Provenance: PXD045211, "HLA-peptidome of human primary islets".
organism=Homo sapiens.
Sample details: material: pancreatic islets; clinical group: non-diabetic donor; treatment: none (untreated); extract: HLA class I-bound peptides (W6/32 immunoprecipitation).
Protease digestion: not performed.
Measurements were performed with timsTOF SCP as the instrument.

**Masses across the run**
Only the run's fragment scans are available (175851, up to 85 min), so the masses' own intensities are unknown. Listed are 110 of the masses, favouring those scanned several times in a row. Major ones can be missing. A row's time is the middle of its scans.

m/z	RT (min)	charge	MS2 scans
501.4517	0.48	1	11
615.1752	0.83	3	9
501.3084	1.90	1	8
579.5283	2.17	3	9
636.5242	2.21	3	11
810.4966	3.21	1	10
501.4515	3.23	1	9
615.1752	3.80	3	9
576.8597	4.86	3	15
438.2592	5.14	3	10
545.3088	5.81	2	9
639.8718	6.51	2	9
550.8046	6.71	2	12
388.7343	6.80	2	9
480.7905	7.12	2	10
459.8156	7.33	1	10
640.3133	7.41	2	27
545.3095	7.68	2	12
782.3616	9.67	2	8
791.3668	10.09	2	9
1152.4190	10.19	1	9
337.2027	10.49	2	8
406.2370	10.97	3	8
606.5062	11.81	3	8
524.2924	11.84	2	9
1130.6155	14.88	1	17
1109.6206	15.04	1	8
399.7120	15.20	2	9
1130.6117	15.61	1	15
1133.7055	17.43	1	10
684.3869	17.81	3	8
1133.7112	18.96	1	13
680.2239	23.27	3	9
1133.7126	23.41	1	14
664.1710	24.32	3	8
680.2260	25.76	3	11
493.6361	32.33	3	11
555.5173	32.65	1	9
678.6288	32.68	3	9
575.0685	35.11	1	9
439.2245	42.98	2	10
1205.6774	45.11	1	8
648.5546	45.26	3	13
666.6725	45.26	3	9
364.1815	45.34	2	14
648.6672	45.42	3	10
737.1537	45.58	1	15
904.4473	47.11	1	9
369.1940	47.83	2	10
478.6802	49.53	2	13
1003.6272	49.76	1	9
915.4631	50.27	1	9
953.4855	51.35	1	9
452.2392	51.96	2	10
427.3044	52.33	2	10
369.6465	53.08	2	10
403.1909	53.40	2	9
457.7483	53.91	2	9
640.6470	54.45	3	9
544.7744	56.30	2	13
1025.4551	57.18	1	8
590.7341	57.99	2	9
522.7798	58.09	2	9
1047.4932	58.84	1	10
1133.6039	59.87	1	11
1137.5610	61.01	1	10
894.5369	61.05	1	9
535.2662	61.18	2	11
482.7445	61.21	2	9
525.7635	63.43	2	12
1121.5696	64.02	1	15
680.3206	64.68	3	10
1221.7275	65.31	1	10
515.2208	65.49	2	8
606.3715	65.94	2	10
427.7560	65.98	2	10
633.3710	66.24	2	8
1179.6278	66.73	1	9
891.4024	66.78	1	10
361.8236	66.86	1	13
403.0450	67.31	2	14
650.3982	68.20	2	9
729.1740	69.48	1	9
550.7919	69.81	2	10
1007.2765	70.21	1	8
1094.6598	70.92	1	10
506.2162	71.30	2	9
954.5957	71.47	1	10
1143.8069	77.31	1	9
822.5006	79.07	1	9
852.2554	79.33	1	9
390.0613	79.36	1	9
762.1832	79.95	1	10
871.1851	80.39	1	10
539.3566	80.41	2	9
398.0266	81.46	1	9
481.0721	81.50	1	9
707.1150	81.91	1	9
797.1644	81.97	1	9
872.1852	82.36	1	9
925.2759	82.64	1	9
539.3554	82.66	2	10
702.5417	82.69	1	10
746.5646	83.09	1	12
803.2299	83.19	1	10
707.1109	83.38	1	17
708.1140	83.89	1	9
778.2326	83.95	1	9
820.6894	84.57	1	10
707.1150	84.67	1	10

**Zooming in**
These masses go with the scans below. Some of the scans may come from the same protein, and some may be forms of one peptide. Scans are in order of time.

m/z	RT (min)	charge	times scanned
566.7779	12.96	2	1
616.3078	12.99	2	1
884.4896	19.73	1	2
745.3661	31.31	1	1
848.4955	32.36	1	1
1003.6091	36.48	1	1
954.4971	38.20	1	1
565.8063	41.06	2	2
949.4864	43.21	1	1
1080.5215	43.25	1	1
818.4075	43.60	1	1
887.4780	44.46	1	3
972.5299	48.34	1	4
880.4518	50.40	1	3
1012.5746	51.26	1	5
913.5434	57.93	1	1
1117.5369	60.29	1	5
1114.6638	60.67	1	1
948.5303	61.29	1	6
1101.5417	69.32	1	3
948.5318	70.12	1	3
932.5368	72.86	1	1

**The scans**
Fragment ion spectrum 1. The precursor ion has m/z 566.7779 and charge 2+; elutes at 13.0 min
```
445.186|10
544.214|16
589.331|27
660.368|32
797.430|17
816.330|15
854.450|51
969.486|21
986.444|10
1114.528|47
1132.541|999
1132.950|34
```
Ions assigned: y(6)+ (589.331); y(7)+ +A (660.368); y(8)+ +H (797.430); y(9)+ +G (854.450); y(10)+ +D (969.486); b(5)+ (544.214); b(8)+ +GSQ (816.330); b(10)+ +VA (986.444); precursor+ (1132.541)
Peptide: YDGHAGSQVAK - fairly confident
Protein: Protein phosphatase 1A (PPM1A, P35813)

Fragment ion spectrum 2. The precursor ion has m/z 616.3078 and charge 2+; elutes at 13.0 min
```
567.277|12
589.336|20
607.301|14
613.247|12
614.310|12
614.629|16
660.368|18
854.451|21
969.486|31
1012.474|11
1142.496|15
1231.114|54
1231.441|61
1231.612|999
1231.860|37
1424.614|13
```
Compared with scan 1, the neutral mass is about 99.06 Da heavier. Shared peaks include that scan's y(6)+, y(7)+, y(9)+ and y(10)+.
Ions assigned: y(6)+ (589.336); y(7)+ +A (660.368); y(9)+ +GH (854.451); y(10)+ +D (969.486); precursor-H2O++ (607.301); precursor+ (1231.612)
Peptide: VYDGHAGSQVAK - fairly confident
Protein: Protein phosphatase 1A (PPM1A, P35813)

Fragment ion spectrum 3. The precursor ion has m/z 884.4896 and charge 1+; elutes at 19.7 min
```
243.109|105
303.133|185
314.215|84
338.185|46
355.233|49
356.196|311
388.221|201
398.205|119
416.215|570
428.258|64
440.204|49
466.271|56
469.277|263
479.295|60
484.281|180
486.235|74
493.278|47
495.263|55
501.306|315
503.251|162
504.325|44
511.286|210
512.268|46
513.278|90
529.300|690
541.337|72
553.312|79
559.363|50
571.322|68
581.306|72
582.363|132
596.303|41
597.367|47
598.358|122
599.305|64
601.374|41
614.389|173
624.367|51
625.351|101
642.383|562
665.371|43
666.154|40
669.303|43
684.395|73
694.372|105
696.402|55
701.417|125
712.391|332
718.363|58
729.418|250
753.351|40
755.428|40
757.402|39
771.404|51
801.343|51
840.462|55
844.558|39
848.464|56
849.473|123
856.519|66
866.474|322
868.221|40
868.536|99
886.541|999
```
Ions assigned: y(2)+ +SH (243.109); y(3)+ +L (356.196); y(4)+ +L (469.277); y(5)+ +L (582.363); y(6)+ +N (696.402); b(3)+ +TSN (303.133); b(4)+ +L (416.215); b(5)+ +L (529.300); b(6)+ +L (642.383); b(7)+ +S (729.418); y(3)-H2O+ (338.185); b(4)-H2O+ (398.205); b(5)-H2O+ (511.286); b(5)-NH3+ (512.268); b(6)-H2O+ (624.367); b(6)-NH3+ (625.351); b(7)-NH3+ (712.391); a(4)+ (388.221); a(5)+ (501.306); a(6)+ (614.389); a(7)+ (701.417); precursor-H2O+ (866.474); int. SNLL (428.258)
Peptide: TSNLLLSH - confident
Protein: Cyclin-dependent kinase 11A (CDK11A, Q9UQ88) (or a close relative)

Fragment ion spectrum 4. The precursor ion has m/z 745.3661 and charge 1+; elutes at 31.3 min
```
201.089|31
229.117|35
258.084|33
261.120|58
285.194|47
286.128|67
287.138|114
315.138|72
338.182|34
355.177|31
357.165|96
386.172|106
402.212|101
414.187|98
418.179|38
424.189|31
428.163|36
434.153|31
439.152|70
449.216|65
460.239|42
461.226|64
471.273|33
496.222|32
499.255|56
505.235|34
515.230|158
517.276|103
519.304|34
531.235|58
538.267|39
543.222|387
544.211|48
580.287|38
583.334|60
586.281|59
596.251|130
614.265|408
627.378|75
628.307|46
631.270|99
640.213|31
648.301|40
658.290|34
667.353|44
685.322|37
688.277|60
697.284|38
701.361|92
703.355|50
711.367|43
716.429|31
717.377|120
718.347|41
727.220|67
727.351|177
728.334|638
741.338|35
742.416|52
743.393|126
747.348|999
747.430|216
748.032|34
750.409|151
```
Ions assigned: y(5)+ (460.239); y(6)+ +G (517.276); y(7)+ +M (648.301); b(3)+ +PMG (286.128); b(4)+ +A (357.165); b(5)+ +G (414.187); b(6)+ +E (543.222); b(7)+ +A (614.265); y(6)-H2O+ (499.255); b(7)-H2O+ (596.251); a(6)+ (515.230); a(7)+ (586.281); precursor-H2O+ (727.351); precursor-NH3+ (728.334); int. GAGE (315.138)
Peptide: PMGAGEAL - fairly confident
Protein: Interleukin enhancer-binding factor 3 (ILF3, Q12906)

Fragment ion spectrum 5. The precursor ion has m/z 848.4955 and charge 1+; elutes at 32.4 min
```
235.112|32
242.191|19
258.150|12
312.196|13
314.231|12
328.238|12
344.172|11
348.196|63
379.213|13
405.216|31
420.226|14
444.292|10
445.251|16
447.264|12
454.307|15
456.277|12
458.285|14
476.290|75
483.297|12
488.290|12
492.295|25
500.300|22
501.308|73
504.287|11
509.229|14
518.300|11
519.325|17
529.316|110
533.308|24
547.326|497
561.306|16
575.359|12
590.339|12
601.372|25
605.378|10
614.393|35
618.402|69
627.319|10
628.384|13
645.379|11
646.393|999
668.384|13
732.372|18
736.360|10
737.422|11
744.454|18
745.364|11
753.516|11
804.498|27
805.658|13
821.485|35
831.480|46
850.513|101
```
Ions assigned: y(5)+ (501.308); y(6)+ +L (614.393); b(2)+ +SF (235.112); b(3)+ +L (348.196); b(4)+ +K (476.290); b(5)+ +A (547.326); b(6)+ +V (646.393); y(5)-H2O+ (483.297); b(4)-H2O+ (458.285); b(5)-H2O+ (529.316); b(6)-H2O+ (628.384); a(6)+ (618.402); precursor-NH3+ (831.480); int. LK (242.191)
Peptide: SFLKAVPS - fairly confident
Protein: Protein S100-A11 (S100A11, P31949)

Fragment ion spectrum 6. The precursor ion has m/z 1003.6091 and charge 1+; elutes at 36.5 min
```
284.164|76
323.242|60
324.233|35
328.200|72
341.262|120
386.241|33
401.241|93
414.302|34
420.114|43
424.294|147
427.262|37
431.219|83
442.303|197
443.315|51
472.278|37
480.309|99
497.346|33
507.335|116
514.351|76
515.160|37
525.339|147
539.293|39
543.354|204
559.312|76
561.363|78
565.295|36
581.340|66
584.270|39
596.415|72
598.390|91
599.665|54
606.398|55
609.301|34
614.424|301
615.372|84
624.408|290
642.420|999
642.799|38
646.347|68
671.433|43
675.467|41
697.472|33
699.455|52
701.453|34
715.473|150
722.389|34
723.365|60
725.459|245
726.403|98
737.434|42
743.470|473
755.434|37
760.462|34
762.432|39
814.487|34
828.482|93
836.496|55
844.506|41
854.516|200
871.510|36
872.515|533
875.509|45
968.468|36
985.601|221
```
Ions assigned: y(7)+ (762.432); y(8)+ +L (875.509); b(3)+ +KLV (341.262); b(4)+ +T (442.303); b(5)+ +T (543.354); b(6)+ +V (642.420); b(7)+ +T (743.470); b(8)+ +E (872.515); b(4)-H2O+ (424.294); b(5)-H2O+ (525.339); b(6)-H2O+ (624.408); b(7)-H2O+ (725.459); b(8)-H2O+ (854.516); a(6)+ (614.424); a(7)+ (715.473); precursor-H2O+ (985.601); int. VTTV (401.241); int. TVTE (431.219)
Peptide: KLVTTVTEI - confident
Protein: Adenylyl cyclase-associated protein 1 (CAP1, Q01518)

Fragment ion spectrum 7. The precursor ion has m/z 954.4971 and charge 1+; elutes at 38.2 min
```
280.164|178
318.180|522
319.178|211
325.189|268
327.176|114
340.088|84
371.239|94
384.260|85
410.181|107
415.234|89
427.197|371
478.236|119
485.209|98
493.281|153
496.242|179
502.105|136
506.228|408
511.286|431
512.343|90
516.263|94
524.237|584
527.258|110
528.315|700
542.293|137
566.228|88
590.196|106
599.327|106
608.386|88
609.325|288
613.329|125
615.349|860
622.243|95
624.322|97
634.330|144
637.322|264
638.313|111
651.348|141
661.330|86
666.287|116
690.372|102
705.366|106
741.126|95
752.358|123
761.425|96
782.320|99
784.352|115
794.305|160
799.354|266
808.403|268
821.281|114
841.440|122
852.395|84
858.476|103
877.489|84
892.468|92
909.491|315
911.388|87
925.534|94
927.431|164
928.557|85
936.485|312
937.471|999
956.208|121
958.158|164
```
Ions assigned: y(3)+ +NGK (318.180); y(5)+ +PL (528.315); y(6)+ +S (615.349); b(5)+ (524.237); b(6)+ +L (637.322); b(8)+ +NG (808.403); y(5)-NH3+ (511.286); b(5)-H2O+ (506.228); a(5)+ (496.242); a(6)+ (609.325); precursor-H2O+ (936.485); precursor-NH3+ (937.471); int. PLN (325.189); y(3)+ 13C (319.178)
Peptide: [Gln->pyro-Glu]-QIDSPLNGK - confident
Protein: Vascular cell adhesion protein 1 (VCAM1, P19320)

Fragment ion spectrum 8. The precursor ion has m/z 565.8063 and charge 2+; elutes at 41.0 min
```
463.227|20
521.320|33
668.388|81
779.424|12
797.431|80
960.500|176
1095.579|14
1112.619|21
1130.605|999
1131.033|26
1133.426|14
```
Ions assigned: y(4)+ (521.320); y(5)+ +F (668.388); y(6)+ +E (797.431); y(7)+ +Y (960.500); y(6)-H2O+ (779.424); precursor+ (1130.605)
Peptide: GLYEFFRAK - confident
Protein: Calcium homeostasis endoplasmic reticulum protein (CHERP, Q8IWX8)

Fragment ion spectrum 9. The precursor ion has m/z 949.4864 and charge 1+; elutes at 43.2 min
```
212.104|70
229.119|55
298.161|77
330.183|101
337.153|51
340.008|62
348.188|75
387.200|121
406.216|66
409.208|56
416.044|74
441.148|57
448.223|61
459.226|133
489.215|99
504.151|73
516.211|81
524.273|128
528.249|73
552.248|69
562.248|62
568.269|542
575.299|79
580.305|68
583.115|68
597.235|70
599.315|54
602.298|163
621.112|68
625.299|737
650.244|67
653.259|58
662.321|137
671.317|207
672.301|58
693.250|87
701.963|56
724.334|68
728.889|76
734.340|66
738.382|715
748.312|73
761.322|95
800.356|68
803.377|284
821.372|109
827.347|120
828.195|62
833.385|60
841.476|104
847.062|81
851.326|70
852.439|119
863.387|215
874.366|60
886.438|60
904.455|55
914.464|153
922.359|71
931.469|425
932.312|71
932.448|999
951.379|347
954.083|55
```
Ions assigned: y(3)+ +SNK (348.188); y(5)+ +YG (568.269); y(6)+ +G (625.299); y(7)+ +I (738.382); y(8)+ +N (852.439); b(2)+ +PN (212.104); b(6)+ (602.298); b(8)+ +SN (803.377); y(3)-H2O+ (330.183); y(4)-H2O+ (387.200); b(5)-NH3+ (528.249); b(7)-H2O+ (671.317); b(7)-NH3+ (672.301); precursor-H2O+ (931.469); precursor-NH3+ (932.448); int. NIGY (448.223)
Peptide: PNIGYGSNK - confident
Protein: Large ribosomal subunit protein eL32 (RPL32, P62910)

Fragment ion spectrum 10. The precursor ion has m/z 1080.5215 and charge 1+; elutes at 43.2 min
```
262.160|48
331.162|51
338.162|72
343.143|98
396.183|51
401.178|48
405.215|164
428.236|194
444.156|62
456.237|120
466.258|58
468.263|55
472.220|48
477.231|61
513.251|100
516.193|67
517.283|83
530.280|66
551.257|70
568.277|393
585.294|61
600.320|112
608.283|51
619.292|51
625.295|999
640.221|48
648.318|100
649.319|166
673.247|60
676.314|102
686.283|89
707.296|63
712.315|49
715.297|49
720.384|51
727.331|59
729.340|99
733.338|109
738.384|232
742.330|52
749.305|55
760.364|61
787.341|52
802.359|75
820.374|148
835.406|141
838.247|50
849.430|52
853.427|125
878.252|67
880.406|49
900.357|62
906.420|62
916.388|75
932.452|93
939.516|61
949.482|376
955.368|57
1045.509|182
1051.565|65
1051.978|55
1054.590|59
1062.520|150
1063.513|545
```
Relative to scan 9, this peptide measures about 131.04 Da heavier. Shared peaks include scan 9's y(5)+, y(6)+ and y(7)+. Shifted by that mass: scan 9's b(2)+ to 343.143 (b(3)+ here), b(6)+ to 733.338 (b(7)+ here).
Ions assigned: y(4)+ (405.215); y(5)+ +Y (568.277); y(6)+ +G (625.295); y(7)+ +I (738.384); y(9)+ +PN (949.482); b(3)+ +MPN (343.143); b(4)+ +I (456.237); b(5)+ +G (513.251); b(6)+ +Y (676.314); b(7)+ +G (733.338); b(8)+ +S (820.374); y(5)-NH3+ (551.257); y(6)-NH3+ (608.283); y(7)-H2O+ (720.384); y(8)-NH3+ (835.406); y(9)-NH3+ (932.452); b(8)-H2O+ (802.359); b(9)-H2O+ (916.388); a(4)+ (428.236); a(6)+ (648.318); precursor-H2O+ (1062.520); precursor-NH3+ (1063.513)
Peptide: MPNIGYGSNK - confident
Protein: Large ribosomal subunit protein eL32 (RPL32, P62910)

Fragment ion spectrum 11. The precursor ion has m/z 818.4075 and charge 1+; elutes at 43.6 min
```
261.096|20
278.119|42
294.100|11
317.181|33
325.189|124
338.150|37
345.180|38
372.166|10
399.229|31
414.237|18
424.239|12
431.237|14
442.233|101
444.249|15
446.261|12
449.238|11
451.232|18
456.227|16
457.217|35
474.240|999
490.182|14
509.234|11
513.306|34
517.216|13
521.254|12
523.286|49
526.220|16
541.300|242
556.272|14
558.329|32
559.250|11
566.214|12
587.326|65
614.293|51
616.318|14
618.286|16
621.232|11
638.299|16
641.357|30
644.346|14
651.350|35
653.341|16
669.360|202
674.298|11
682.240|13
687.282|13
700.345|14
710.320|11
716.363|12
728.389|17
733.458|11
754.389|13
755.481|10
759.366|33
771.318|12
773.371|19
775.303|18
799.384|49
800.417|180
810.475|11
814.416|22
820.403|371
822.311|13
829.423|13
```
Ions assigned: y(2)+ +QM (278.119); y(4)+ +PV (474.240); y(5)+ +L (587.326); y(6)+ +G (644.346); b(4)+ (345.180); b(5)+ +P (442.233); b(6)+ +V (541.300); b(7)+ +Q (669.360); y(4)-H2O+ (456.227); y(4)-NH3+ (457.217); b(6)-H2O+ (523.286); b(7)-H2O+ (651.350); a(4)+ (317.181); a(5)+ (414.237); a(6)+ (513.306); a(7)+ (641.357); int. PVQ (325.189)
Peptide: SSGLPVQM - confident
Protein: Nuclear receptor coactivator 1 (NCOA1, Q15788)

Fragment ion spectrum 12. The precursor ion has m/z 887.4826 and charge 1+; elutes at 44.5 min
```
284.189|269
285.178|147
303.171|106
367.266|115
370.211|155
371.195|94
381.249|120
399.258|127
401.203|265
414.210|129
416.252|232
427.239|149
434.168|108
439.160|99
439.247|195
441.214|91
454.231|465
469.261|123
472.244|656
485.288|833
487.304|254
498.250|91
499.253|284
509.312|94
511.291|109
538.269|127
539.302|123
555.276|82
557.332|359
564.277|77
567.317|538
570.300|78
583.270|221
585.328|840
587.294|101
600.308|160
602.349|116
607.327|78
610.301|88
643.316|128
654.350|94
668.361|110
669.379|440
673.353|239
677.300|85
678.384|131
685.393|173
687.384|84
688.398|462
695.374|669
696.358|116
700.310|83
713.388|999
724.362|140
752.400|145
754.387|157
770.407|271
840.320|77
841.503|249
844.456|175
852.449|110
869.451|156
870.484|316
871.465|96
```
Ions assigned: y(3)+ +QGV (303.171); y(4)+ +L (416.252); y(7)+ +GEA (673.353); b(4)+ (401.203); b(5)+ +A (472.244); b(6)+ +L (585.328); b(7)+ +Q (713.388); b(8)+ +G (770.407); b(5)-H2O+ (454.231); b(6)-H2O+ (567.317); b(7)-H2O+ (695.374); b(7)-NH3+ (696.358); b(8)-H2O+ (752.400); a(6)+ (557.332); a(7)+ (685.393); int. ALQG (370.211); int. LGEA (371.195)
Peptide: TLGEALQGV - confident
Protein: Transmembrane 9 superfamily member 3 (TM9SF3, Q9HD45)

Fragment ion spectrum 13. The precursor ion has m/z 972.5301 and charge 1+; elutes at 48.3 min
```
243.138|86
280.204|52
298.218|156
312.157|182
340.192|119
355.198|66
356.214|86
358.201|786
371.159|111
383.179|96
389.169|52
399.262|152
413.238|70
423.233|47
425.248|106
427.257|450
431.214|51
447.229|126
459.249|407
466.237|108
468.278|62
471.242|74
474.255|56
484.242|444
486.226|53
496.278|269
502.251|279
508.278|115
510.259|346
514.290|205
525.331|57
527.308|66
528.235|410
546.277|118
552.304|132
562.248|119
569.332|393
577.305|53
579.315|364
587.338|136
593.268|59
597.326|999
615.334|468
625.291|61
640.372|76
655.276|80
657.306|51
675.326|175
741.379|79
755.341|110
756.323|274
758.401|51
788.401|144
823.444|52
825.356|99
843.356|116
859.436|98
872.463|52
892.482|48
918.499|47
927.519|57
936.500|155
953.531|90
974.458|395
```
Ions assigned: y(3)+ +PEL (358.201); y(4)+ +T (459.249); y(5)+ +S (546.277); y(6)+ +E (675.326); y(7)+ +I (788.401); b(3)+ +AII (298.218); b(4)+ +E (427.257); b(5)+ +S (514.290); b(6)+ +T (615.334); y(2)-H2O+ (243.138); y(3)-H2O+ (340.192); y(6)-H2O+ (657.306); b(5)-H2O+ (496.278); b(6)-H2O+ (597.326); b(8)-H2O+ (823.444); a(4)+ (399.262); a(6)+ (587.338); int. IIE (356.214); int. IEST (431.214)
Peptide: AIIESTPEL - confident
Protein: C-Jun-amino-terminal kinase-interacting protein 4 (SPAG9, O60271)

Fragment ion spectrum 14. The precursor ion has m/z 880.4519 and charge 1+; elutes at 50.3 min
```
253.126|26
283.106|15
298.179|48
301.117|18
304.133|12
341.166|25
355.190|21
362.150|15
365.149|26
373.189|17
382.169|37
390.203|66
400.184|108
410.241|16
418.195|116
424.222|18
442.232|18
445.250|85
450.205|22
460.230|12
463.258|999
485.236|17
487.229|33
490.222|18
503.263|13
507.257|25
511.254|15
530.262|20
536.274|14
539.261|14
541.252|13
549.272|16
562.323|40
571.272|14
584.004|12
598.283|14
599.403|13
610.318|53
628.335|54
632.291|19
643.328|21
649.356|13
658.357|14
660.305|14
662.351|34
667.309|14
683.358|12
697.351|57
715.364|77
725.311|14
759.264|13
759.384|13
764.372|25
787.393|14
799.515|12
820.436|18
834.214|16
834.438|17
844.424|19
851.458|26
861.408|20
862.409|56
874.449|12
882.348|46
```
Ions assigned: y(2)+ +SF (253.126); y(4)+ +PL (463.258); y(5)+ +V (562.323); y(6)+ +S (649.356); b(5)+ (418.195); b(7)+ +PL (628.335); b(8)+ +S (715.364); y(4)-H2O+ (445.250); b(4)-H2O+ (301.117); b(5)-H2O+ (400.184); b(7)-H2O+ (610.318); b(8)-H2O+ (697.351); a(5)+ (390.203); int. PLS (298.179)
Peptide: GSSSVPLSF - fairly confident
Protein: Nucleolar MIF4G domain-containing protein 1 (NOM1, Q5C9Z4)

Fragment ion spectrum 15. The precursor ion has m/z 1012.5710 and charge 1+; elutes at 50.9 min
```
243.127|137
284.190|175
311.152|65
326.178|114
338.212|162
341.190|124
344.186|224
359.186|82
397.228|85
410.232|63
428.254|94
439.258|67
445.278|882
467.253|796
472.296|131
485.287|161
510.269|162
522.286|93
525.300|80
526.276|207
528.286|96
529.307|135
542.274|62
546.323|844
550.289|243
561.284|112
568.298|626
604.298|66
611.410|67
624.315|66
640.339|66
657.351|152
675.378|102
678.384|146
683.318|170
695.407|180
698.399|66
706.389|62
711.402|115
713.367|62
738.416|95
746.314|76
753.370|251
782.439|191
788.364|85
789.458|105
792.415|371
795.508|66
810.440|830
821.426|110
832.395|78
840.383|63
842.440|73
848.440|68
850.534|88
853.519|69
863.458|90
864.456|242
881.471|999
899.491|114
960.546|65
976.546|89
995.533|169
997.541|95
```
Ions assigned: y(4)+ (445.278); y(5)+ +T (546.323); y(6)+ +E (675.378); b(3)+ +[Gln->pyro-Glu]-QLL (338.212); b(4)+ +E (467.253); b(5)+ +T (568.298); b(7)+ +KN (810.440); b(8)+ +A (881.471); y(4)-NH3+ (428.254); y(5)-NH3+ (529.307); y(6)-H2O+ (657.351); b(5)-H2O+ (550.289); b(6)-H2O+ (678.384); b(7)-H2O+ (792.415); b(8)-H2O+ (863.458); b(8)-NH3+ (864.456); a(4)+ (439.258); a(7)+ (782.439); precursor-NH3+ (995.533); int. LET-H2O (326.178); int. LET (344.186)
Peptide: [Gln->pyro-Glu]-QLLETKNAL - confident
Protein: C-Jun-amino-terminal kinase-interacting protein 4 (SPAG9, O60271) (or a close relative)

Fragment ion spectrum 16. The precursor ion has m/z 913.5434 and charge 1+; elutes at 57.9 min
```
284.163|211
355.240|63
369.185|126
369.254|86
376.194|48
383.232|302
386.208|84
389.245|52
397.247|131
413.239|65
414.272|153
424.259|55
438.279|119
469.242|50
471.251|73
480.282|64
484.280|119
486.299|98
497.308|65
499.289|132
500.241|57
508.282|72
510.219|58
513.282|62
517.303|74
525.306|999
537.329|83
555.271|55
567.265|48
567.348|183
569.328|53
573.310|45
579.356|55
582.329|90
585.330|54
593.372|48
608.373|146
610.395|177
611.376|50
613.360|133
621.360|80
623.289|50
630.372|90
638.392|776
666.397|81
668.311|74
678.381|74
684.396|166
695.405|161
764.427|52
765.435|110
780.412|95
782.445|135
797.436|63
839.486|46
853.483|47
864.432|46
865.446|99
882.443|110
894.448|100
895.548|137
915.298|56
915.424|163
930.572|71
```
Ions assigned: y(4)+ (389.245); y(5)+ +Q (517.303); b(3)+ +SPV (284.163); b(4)+ +L (397.247); b(5)+ +Q (525.306); b(6)+ +I (638.392); b(7)+ +G (695.405); b(8)+ +S (782.445); y(5)-H2O+ (499.289); y(6)-NH3+ (613.360); b(5)-NH3+ (508.282); b(6)-NH3+ (621.360); b(7)-NH3+ (678.381); b(8)-H2O+ (764.427); a(4)+ (369.254); a(5)+ (497.308); a(6)+ (610.395); int. LQI (355.240); int. QIGS (386.208); int. PVLQ (438.279); int. PVLQIG (608.373)
Peptide: SPVLQIGSL - confident
Protein: Angiogenic factor with G patch and FHA domains 1 (AGGF1, Q8N302)

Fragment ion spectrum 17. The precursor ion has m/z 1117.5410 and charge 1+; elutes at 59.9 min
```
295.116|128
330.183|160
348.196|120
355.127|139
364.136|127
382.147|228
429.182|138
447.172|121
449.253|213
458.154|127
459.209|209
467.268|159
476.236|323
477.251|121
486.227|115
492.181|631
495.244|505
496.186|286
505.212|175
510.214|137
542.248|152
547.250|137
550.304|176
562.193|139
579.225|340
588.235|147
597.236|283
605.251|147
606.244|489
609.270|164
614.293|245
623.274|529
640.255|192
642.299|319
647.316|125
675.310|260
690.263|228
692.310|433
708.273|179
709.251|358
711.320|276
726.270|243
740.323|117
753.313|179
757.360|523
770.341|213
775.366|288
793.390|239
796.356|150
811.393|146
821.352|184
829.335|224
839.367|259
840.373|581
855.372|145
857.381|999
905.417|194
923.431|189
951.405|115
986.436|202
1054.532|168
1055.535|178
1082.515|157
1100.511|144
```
Ions assigned: y(4)+ (476.236); y(5)+ +M[Oxidation] (623.274); y(6)+ +F (770.341); b(3)+ +FLS (348.196); b(5)+ +FM[Oxidation] (642.299); b(7)+ +NT (857.381); b(8)+ +E (986.436); y(4)-NH3+ (459.209); y(5)-NH3+ (606.244); y(6)-NH3+ (753.313); b(4)-H2O+ (477.251); b(7)-CH4SO+ (793.390); b(7)-H2O+ (839.367); b(7)-NH3+ (840.373); precursor-NH3+ (1100.511); int. SFM[Oxidation]-H2O (364.136); int. SFM[Oxidation] (382.147); int. M[Oxidation]NTE (492.181); int. SFM[Oxidation]N (496.186)
Peptide: FLSFM[Oxidation]NTEL - confident
Protein: Protein S100-A11 (S100A11, P31949)

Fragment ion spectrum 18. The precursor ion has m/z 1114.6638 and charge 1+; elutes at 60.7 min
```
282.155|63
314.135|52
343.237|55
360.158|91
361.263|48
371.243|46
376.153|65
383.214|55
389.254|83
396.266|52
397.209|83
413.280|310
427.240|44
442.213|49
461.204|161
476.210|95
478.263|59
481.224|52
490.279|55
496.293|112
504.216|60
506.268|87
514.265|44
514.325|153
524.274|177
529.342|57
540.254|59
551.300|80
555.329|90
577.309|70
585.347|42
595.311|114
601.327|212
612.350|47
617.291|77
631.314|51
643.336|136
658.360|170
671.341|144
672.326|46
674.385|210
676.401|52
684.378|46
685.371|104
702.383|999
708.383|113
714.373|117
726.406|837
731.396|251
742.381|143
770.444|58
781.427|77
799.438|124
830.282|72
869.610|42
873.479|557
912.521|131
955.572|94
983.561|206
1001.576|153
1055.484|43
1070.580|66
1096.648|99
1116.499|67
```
Ions assigned: y(4)+ (413.280); y(5)+ +T (514.325); y(7)+ +PD (726.406); y(8)+ +F (873.479); b(3)+ +KLF (389.254); b(6)+ +PDT (702.383); b(7)+ +P (799.438); b(8)+ +L (912.521); b(9)+ +A (983.561); b(6)-H2O+ (684.378); b(7)-H2O+ (781.427); a(3)+ (361.263); a(6)+ (674.385); a(9)+ (955.572); precursor-H2O+ (1096.648); int. PDT (314.135); int. FPD (360.158); int. FPDT (461.204); int. PDTPL (524.274); int. PDTPLA (595.311)
Peptide: KLFPDTPLAL - confident
Protein: Interleukin enhancer-binding factor 3 (ILF3, Q12906)

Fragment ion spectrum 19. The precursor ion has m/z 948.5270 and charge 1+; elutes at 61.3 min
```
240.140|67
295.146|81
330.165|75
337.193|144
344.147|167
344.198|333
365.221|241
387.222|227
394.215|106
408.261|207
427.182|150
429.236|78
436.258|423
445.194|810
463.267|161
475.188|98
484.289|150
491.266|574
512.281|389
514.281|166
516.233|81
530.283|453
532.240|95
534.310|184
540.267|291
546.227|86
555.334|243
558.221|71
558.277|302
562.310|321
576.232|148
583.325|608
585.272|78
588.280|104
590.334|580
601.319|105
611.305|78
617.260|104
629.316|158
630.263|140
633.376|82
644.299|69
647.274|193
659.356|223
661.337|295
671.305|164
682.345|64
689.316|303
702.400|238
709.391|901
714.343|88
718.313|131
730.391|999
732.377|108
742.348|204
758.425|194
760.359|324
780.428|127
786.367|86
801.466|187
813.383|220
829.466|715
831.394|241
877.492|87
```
Ions assigned: y(6)+ (709.391); y(7)+ +A (780.428); y(8)+ +P (877.492); b(3)+ +APA (240.140); b(4)+ +P (337.193); b(5)+ +V (436.258); b(6)+ +F (583.325); b(7)+ +F (730.391); b(8)+ +V (829.466); a(5)+ (408.261); a(6)+ (555.334); a(7)+ (702.400); a(8)+ (801.466); int. PVF (344.198); int. PAPV (365.221); int. VFF (394.215); int. PVFF (491.266); int. PVFFV (590.334); int. PAPVFF (659.356)
Peptide: APAPVFFVT - leaning or APAPGPAPASL - doubtful

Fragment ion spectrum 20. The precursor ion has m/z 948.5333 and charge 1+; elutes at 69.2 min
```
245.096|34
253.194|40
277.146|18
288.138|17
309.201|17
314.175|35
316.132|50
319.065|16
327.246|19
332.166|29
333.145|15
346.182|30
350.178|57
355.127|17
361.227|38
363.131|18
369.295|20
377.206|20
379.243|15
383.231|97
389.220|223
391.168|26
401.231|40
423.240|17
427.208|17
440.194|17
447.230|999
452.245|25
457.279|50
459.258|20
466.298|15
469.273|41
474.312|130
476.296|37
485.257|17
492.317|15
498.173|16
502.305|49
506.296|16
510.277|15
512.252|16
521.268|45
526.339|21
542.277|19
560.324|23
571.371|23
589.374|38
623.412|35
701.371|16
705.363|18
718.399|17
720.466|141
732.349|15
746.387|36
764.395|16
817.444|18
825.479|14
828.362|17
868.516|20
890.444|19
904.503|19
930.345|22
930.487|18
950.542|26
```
Ions assigned: y(3)+ +M[Oxidation]AL (350.178); y(4)+ +P (447.230); y(5)+ +I (560.324); y(7)+ +FG (764.395); b(4)+ (389.220); b(5)+ +I (502.305); b(7)+ +PM[Oxidation] (746.387); b(8)+ +A (817.444); y(3)-H2O+ (332.166); y(4)-CH4SO+ (383.231); a(4)+ (361.227); a(5)+ (474.312); a(7)+ (718.399); precursor-H2O+ (930.487); int. PM[Oxidation] (245.096); int. PM[Oxidation]A (316.132)
Peptide: ALFGIPM[Oxidation]AL - confident
Protein: Caveolin-1 (CAV1, Q03135)

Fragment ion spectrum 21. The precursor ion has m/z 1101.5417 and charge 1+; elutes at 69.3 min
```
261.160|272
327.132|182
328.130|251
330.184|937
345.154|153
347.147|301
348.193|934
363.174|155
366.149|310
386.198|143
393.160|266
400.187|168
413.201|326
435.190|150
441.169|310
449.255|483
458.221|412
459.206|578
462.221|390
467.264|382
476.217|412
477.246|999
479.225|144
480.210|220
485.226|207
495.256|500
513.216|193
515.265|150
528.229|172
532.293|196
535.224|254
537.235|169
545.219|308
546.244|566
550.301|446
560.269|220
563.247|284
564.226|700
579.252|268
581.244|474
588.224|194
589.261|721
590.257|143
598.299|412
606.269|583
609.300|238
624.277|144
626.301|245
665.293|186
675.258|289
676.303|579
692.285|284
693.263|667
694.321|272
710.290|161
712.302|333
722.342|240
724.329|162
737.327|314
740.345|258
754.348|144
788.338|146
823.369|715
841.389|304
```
Against scan 17, the neutral mass is about 16.00 Da lighter. The peaks in common include that scan's b(3)+. Moved by the same mass: scan 17's b(5)+ to 626.301, b(7)+ to 841.389, y(6)+ to 754.348.
Ions assigned: y(6)+ (754.348); b(2)+ +FL (261.160); b(3)+ +S (348.193); b(4)+ +F (495.256); b(5)+ +M (626.301); b(6)+ +N (740.345); b(7)+ +T (841.389); y(4)-H2O+ (458.221); y(4)-NH3+ (459.206); y(5)-H2O+ (589.261); y(5)-NH3+ (590.257); y(6)-NH3+ (737.327); b(4)-H2O+ (477.246); b(6)-H2O+ (722.342); b(7)-H2O+ (823.369); a(4)+ (467.264); a(5)+ (598.299); int. SFM (366.149); int. FMN (393.160); int. LSFM (479.225)
Peptide: FLSFMNTEL - confident
Protein: Protein S100-A11 (S100A11, P31949)

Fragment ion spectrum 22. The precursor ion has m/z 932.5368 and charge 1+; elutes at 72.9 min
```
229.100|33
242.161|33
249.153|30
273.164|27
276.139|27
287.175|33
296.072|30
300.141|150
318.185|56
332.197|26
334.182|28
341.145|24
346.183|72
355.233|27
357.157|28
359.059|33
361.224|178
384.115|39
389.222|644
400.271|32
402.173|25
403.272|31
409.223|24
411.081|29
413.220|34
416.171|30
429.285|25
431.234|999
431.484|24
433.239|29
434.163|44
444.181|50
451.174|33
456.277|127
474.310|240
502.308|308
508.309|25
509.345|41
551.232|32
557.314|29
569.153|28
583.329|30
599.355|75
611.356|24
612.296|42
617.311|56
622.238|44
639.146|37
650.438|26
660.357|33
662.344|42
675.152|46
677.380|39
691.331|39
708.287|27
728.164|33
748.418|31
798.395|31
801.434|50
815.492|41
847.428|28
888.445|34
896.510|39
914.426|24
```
Relative to scan 20, this peptide measures about 16.00 Da lighter. Recurring here: that scan's b(4)+ and b(5)+. Moved by the same mass: scan 20's b(8)+ to 801.434, y(3)+ to 334.182, y(4)+ to 431.234.
Ions assigned: y(3)+ +MAL (334.182); y(4)+ +P (431.234); y(7)+ +FGI (748.418); b(3)+ +ALF (332.197); b(4)+ +G (389.222); b(5)+ +I (502.308); b(6)+ +P (599.355); b(8)+ +MA (801.434); y(4)-H2O+ (413.220); a(4)+ (361.224); a(5)+ (474.310); int. PM (229.100); int. PMA (300.141); int. LFG (318.185)
Peptide: ALFGIPMAL - confident
Protein: Caveolin-1 (CAV1, Q03135)

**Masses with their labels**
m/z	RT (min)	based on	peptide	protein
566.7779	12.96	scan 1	YDGHAGSQVAK	PPM1A
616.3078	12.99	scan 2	VYDGHAGSQVAK	PPM1A
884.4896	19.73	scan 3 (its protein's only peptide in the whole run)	TSNLLLSH	CDK11A (or a close relative) (rests on one peptide)
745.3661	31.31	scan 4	PMGAGEAL	ILF3
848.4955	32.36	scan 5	SFLKAVPS	S100A11
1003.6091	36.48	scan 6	KLVTTVTEI	CAP1
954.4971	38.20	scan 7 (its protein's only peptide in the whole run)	[Gln->pyro-Glu]-QIDSPLNGK	VCAM1 (rests on one peptide)
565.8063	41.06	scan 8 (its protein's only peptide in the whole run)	GLYEFFRAK	CHERP (rests on one peptide)
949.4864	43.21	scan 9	PNIGYGSNK	RPL32
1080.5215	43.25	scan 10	MPNIGYGSNK	RPL32
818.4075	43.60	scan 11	SSGLPVQM	NCOA1
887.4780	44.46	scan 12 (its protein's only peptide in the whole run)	TLGEALQGV	TM9SF3 (rests on one peptide)
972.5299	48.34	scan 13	AIIESTPEL	SPAG9
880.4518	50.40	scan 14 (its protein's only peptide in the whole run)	GSSSVPLSF	NOM1 (rests on one peptide)
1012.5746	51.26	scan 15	[Gln->pyro-Glu]-QLLETKNAL	SPAG9 (or a close relative)
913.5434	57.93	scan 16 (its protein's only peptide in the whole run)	SPVLQIGSL	AGGF1 (rests on one peptide)
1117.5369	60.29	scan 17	FLSFM[Oxidation]NTEL	S100A11
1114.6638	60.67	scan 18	KLFPDTPLAL	ILF3
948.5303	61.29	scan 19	APAPVFFVT (uncertain)	-
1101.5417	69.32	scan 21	FLSFMNTEL	S100A11
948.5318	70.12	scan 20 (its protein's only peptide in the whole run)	ALFGIPM[Oxidation]AL	CAV1 (rests on one peptide)
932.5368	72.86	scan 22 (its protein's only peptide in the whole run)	ALFGIPMAL	CAV1 (rests on one peptide)

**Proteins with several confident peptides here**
- Scans 1 and 2: 2 peptides of Protein phosphatase 1A (PPM1A, P35813). These scans cover residues 58-69 of its 382 residues.
- Scans 4 and 18: 2 peptides of Interleukin enhancer-binding factor 3 (ILF3, Q12906). These scans cover residues 265-272 and 587-596 of its 894 residues.
- Scans 5, 17 and 21: 2 peptides of Protein S100-A11 (S100A11, P31949). These scans cover residues 39-47 and 94-101 of its 105 residues.
- Scans 9 and 10: 2 peptides of Large ribosomal subunit protein eL32 (RPL32, P62910). These scans cover residues 55-64 of its 135 residues.
- Scans 13 and 15: 2 peptides of C-Jun-amino-terminal kinase-interacting protein 4 (SPAG9, O60271). These scans cover residues 343-351 and 419-427 of its 1321 residues. 1 of the peptides could also come from a close relative.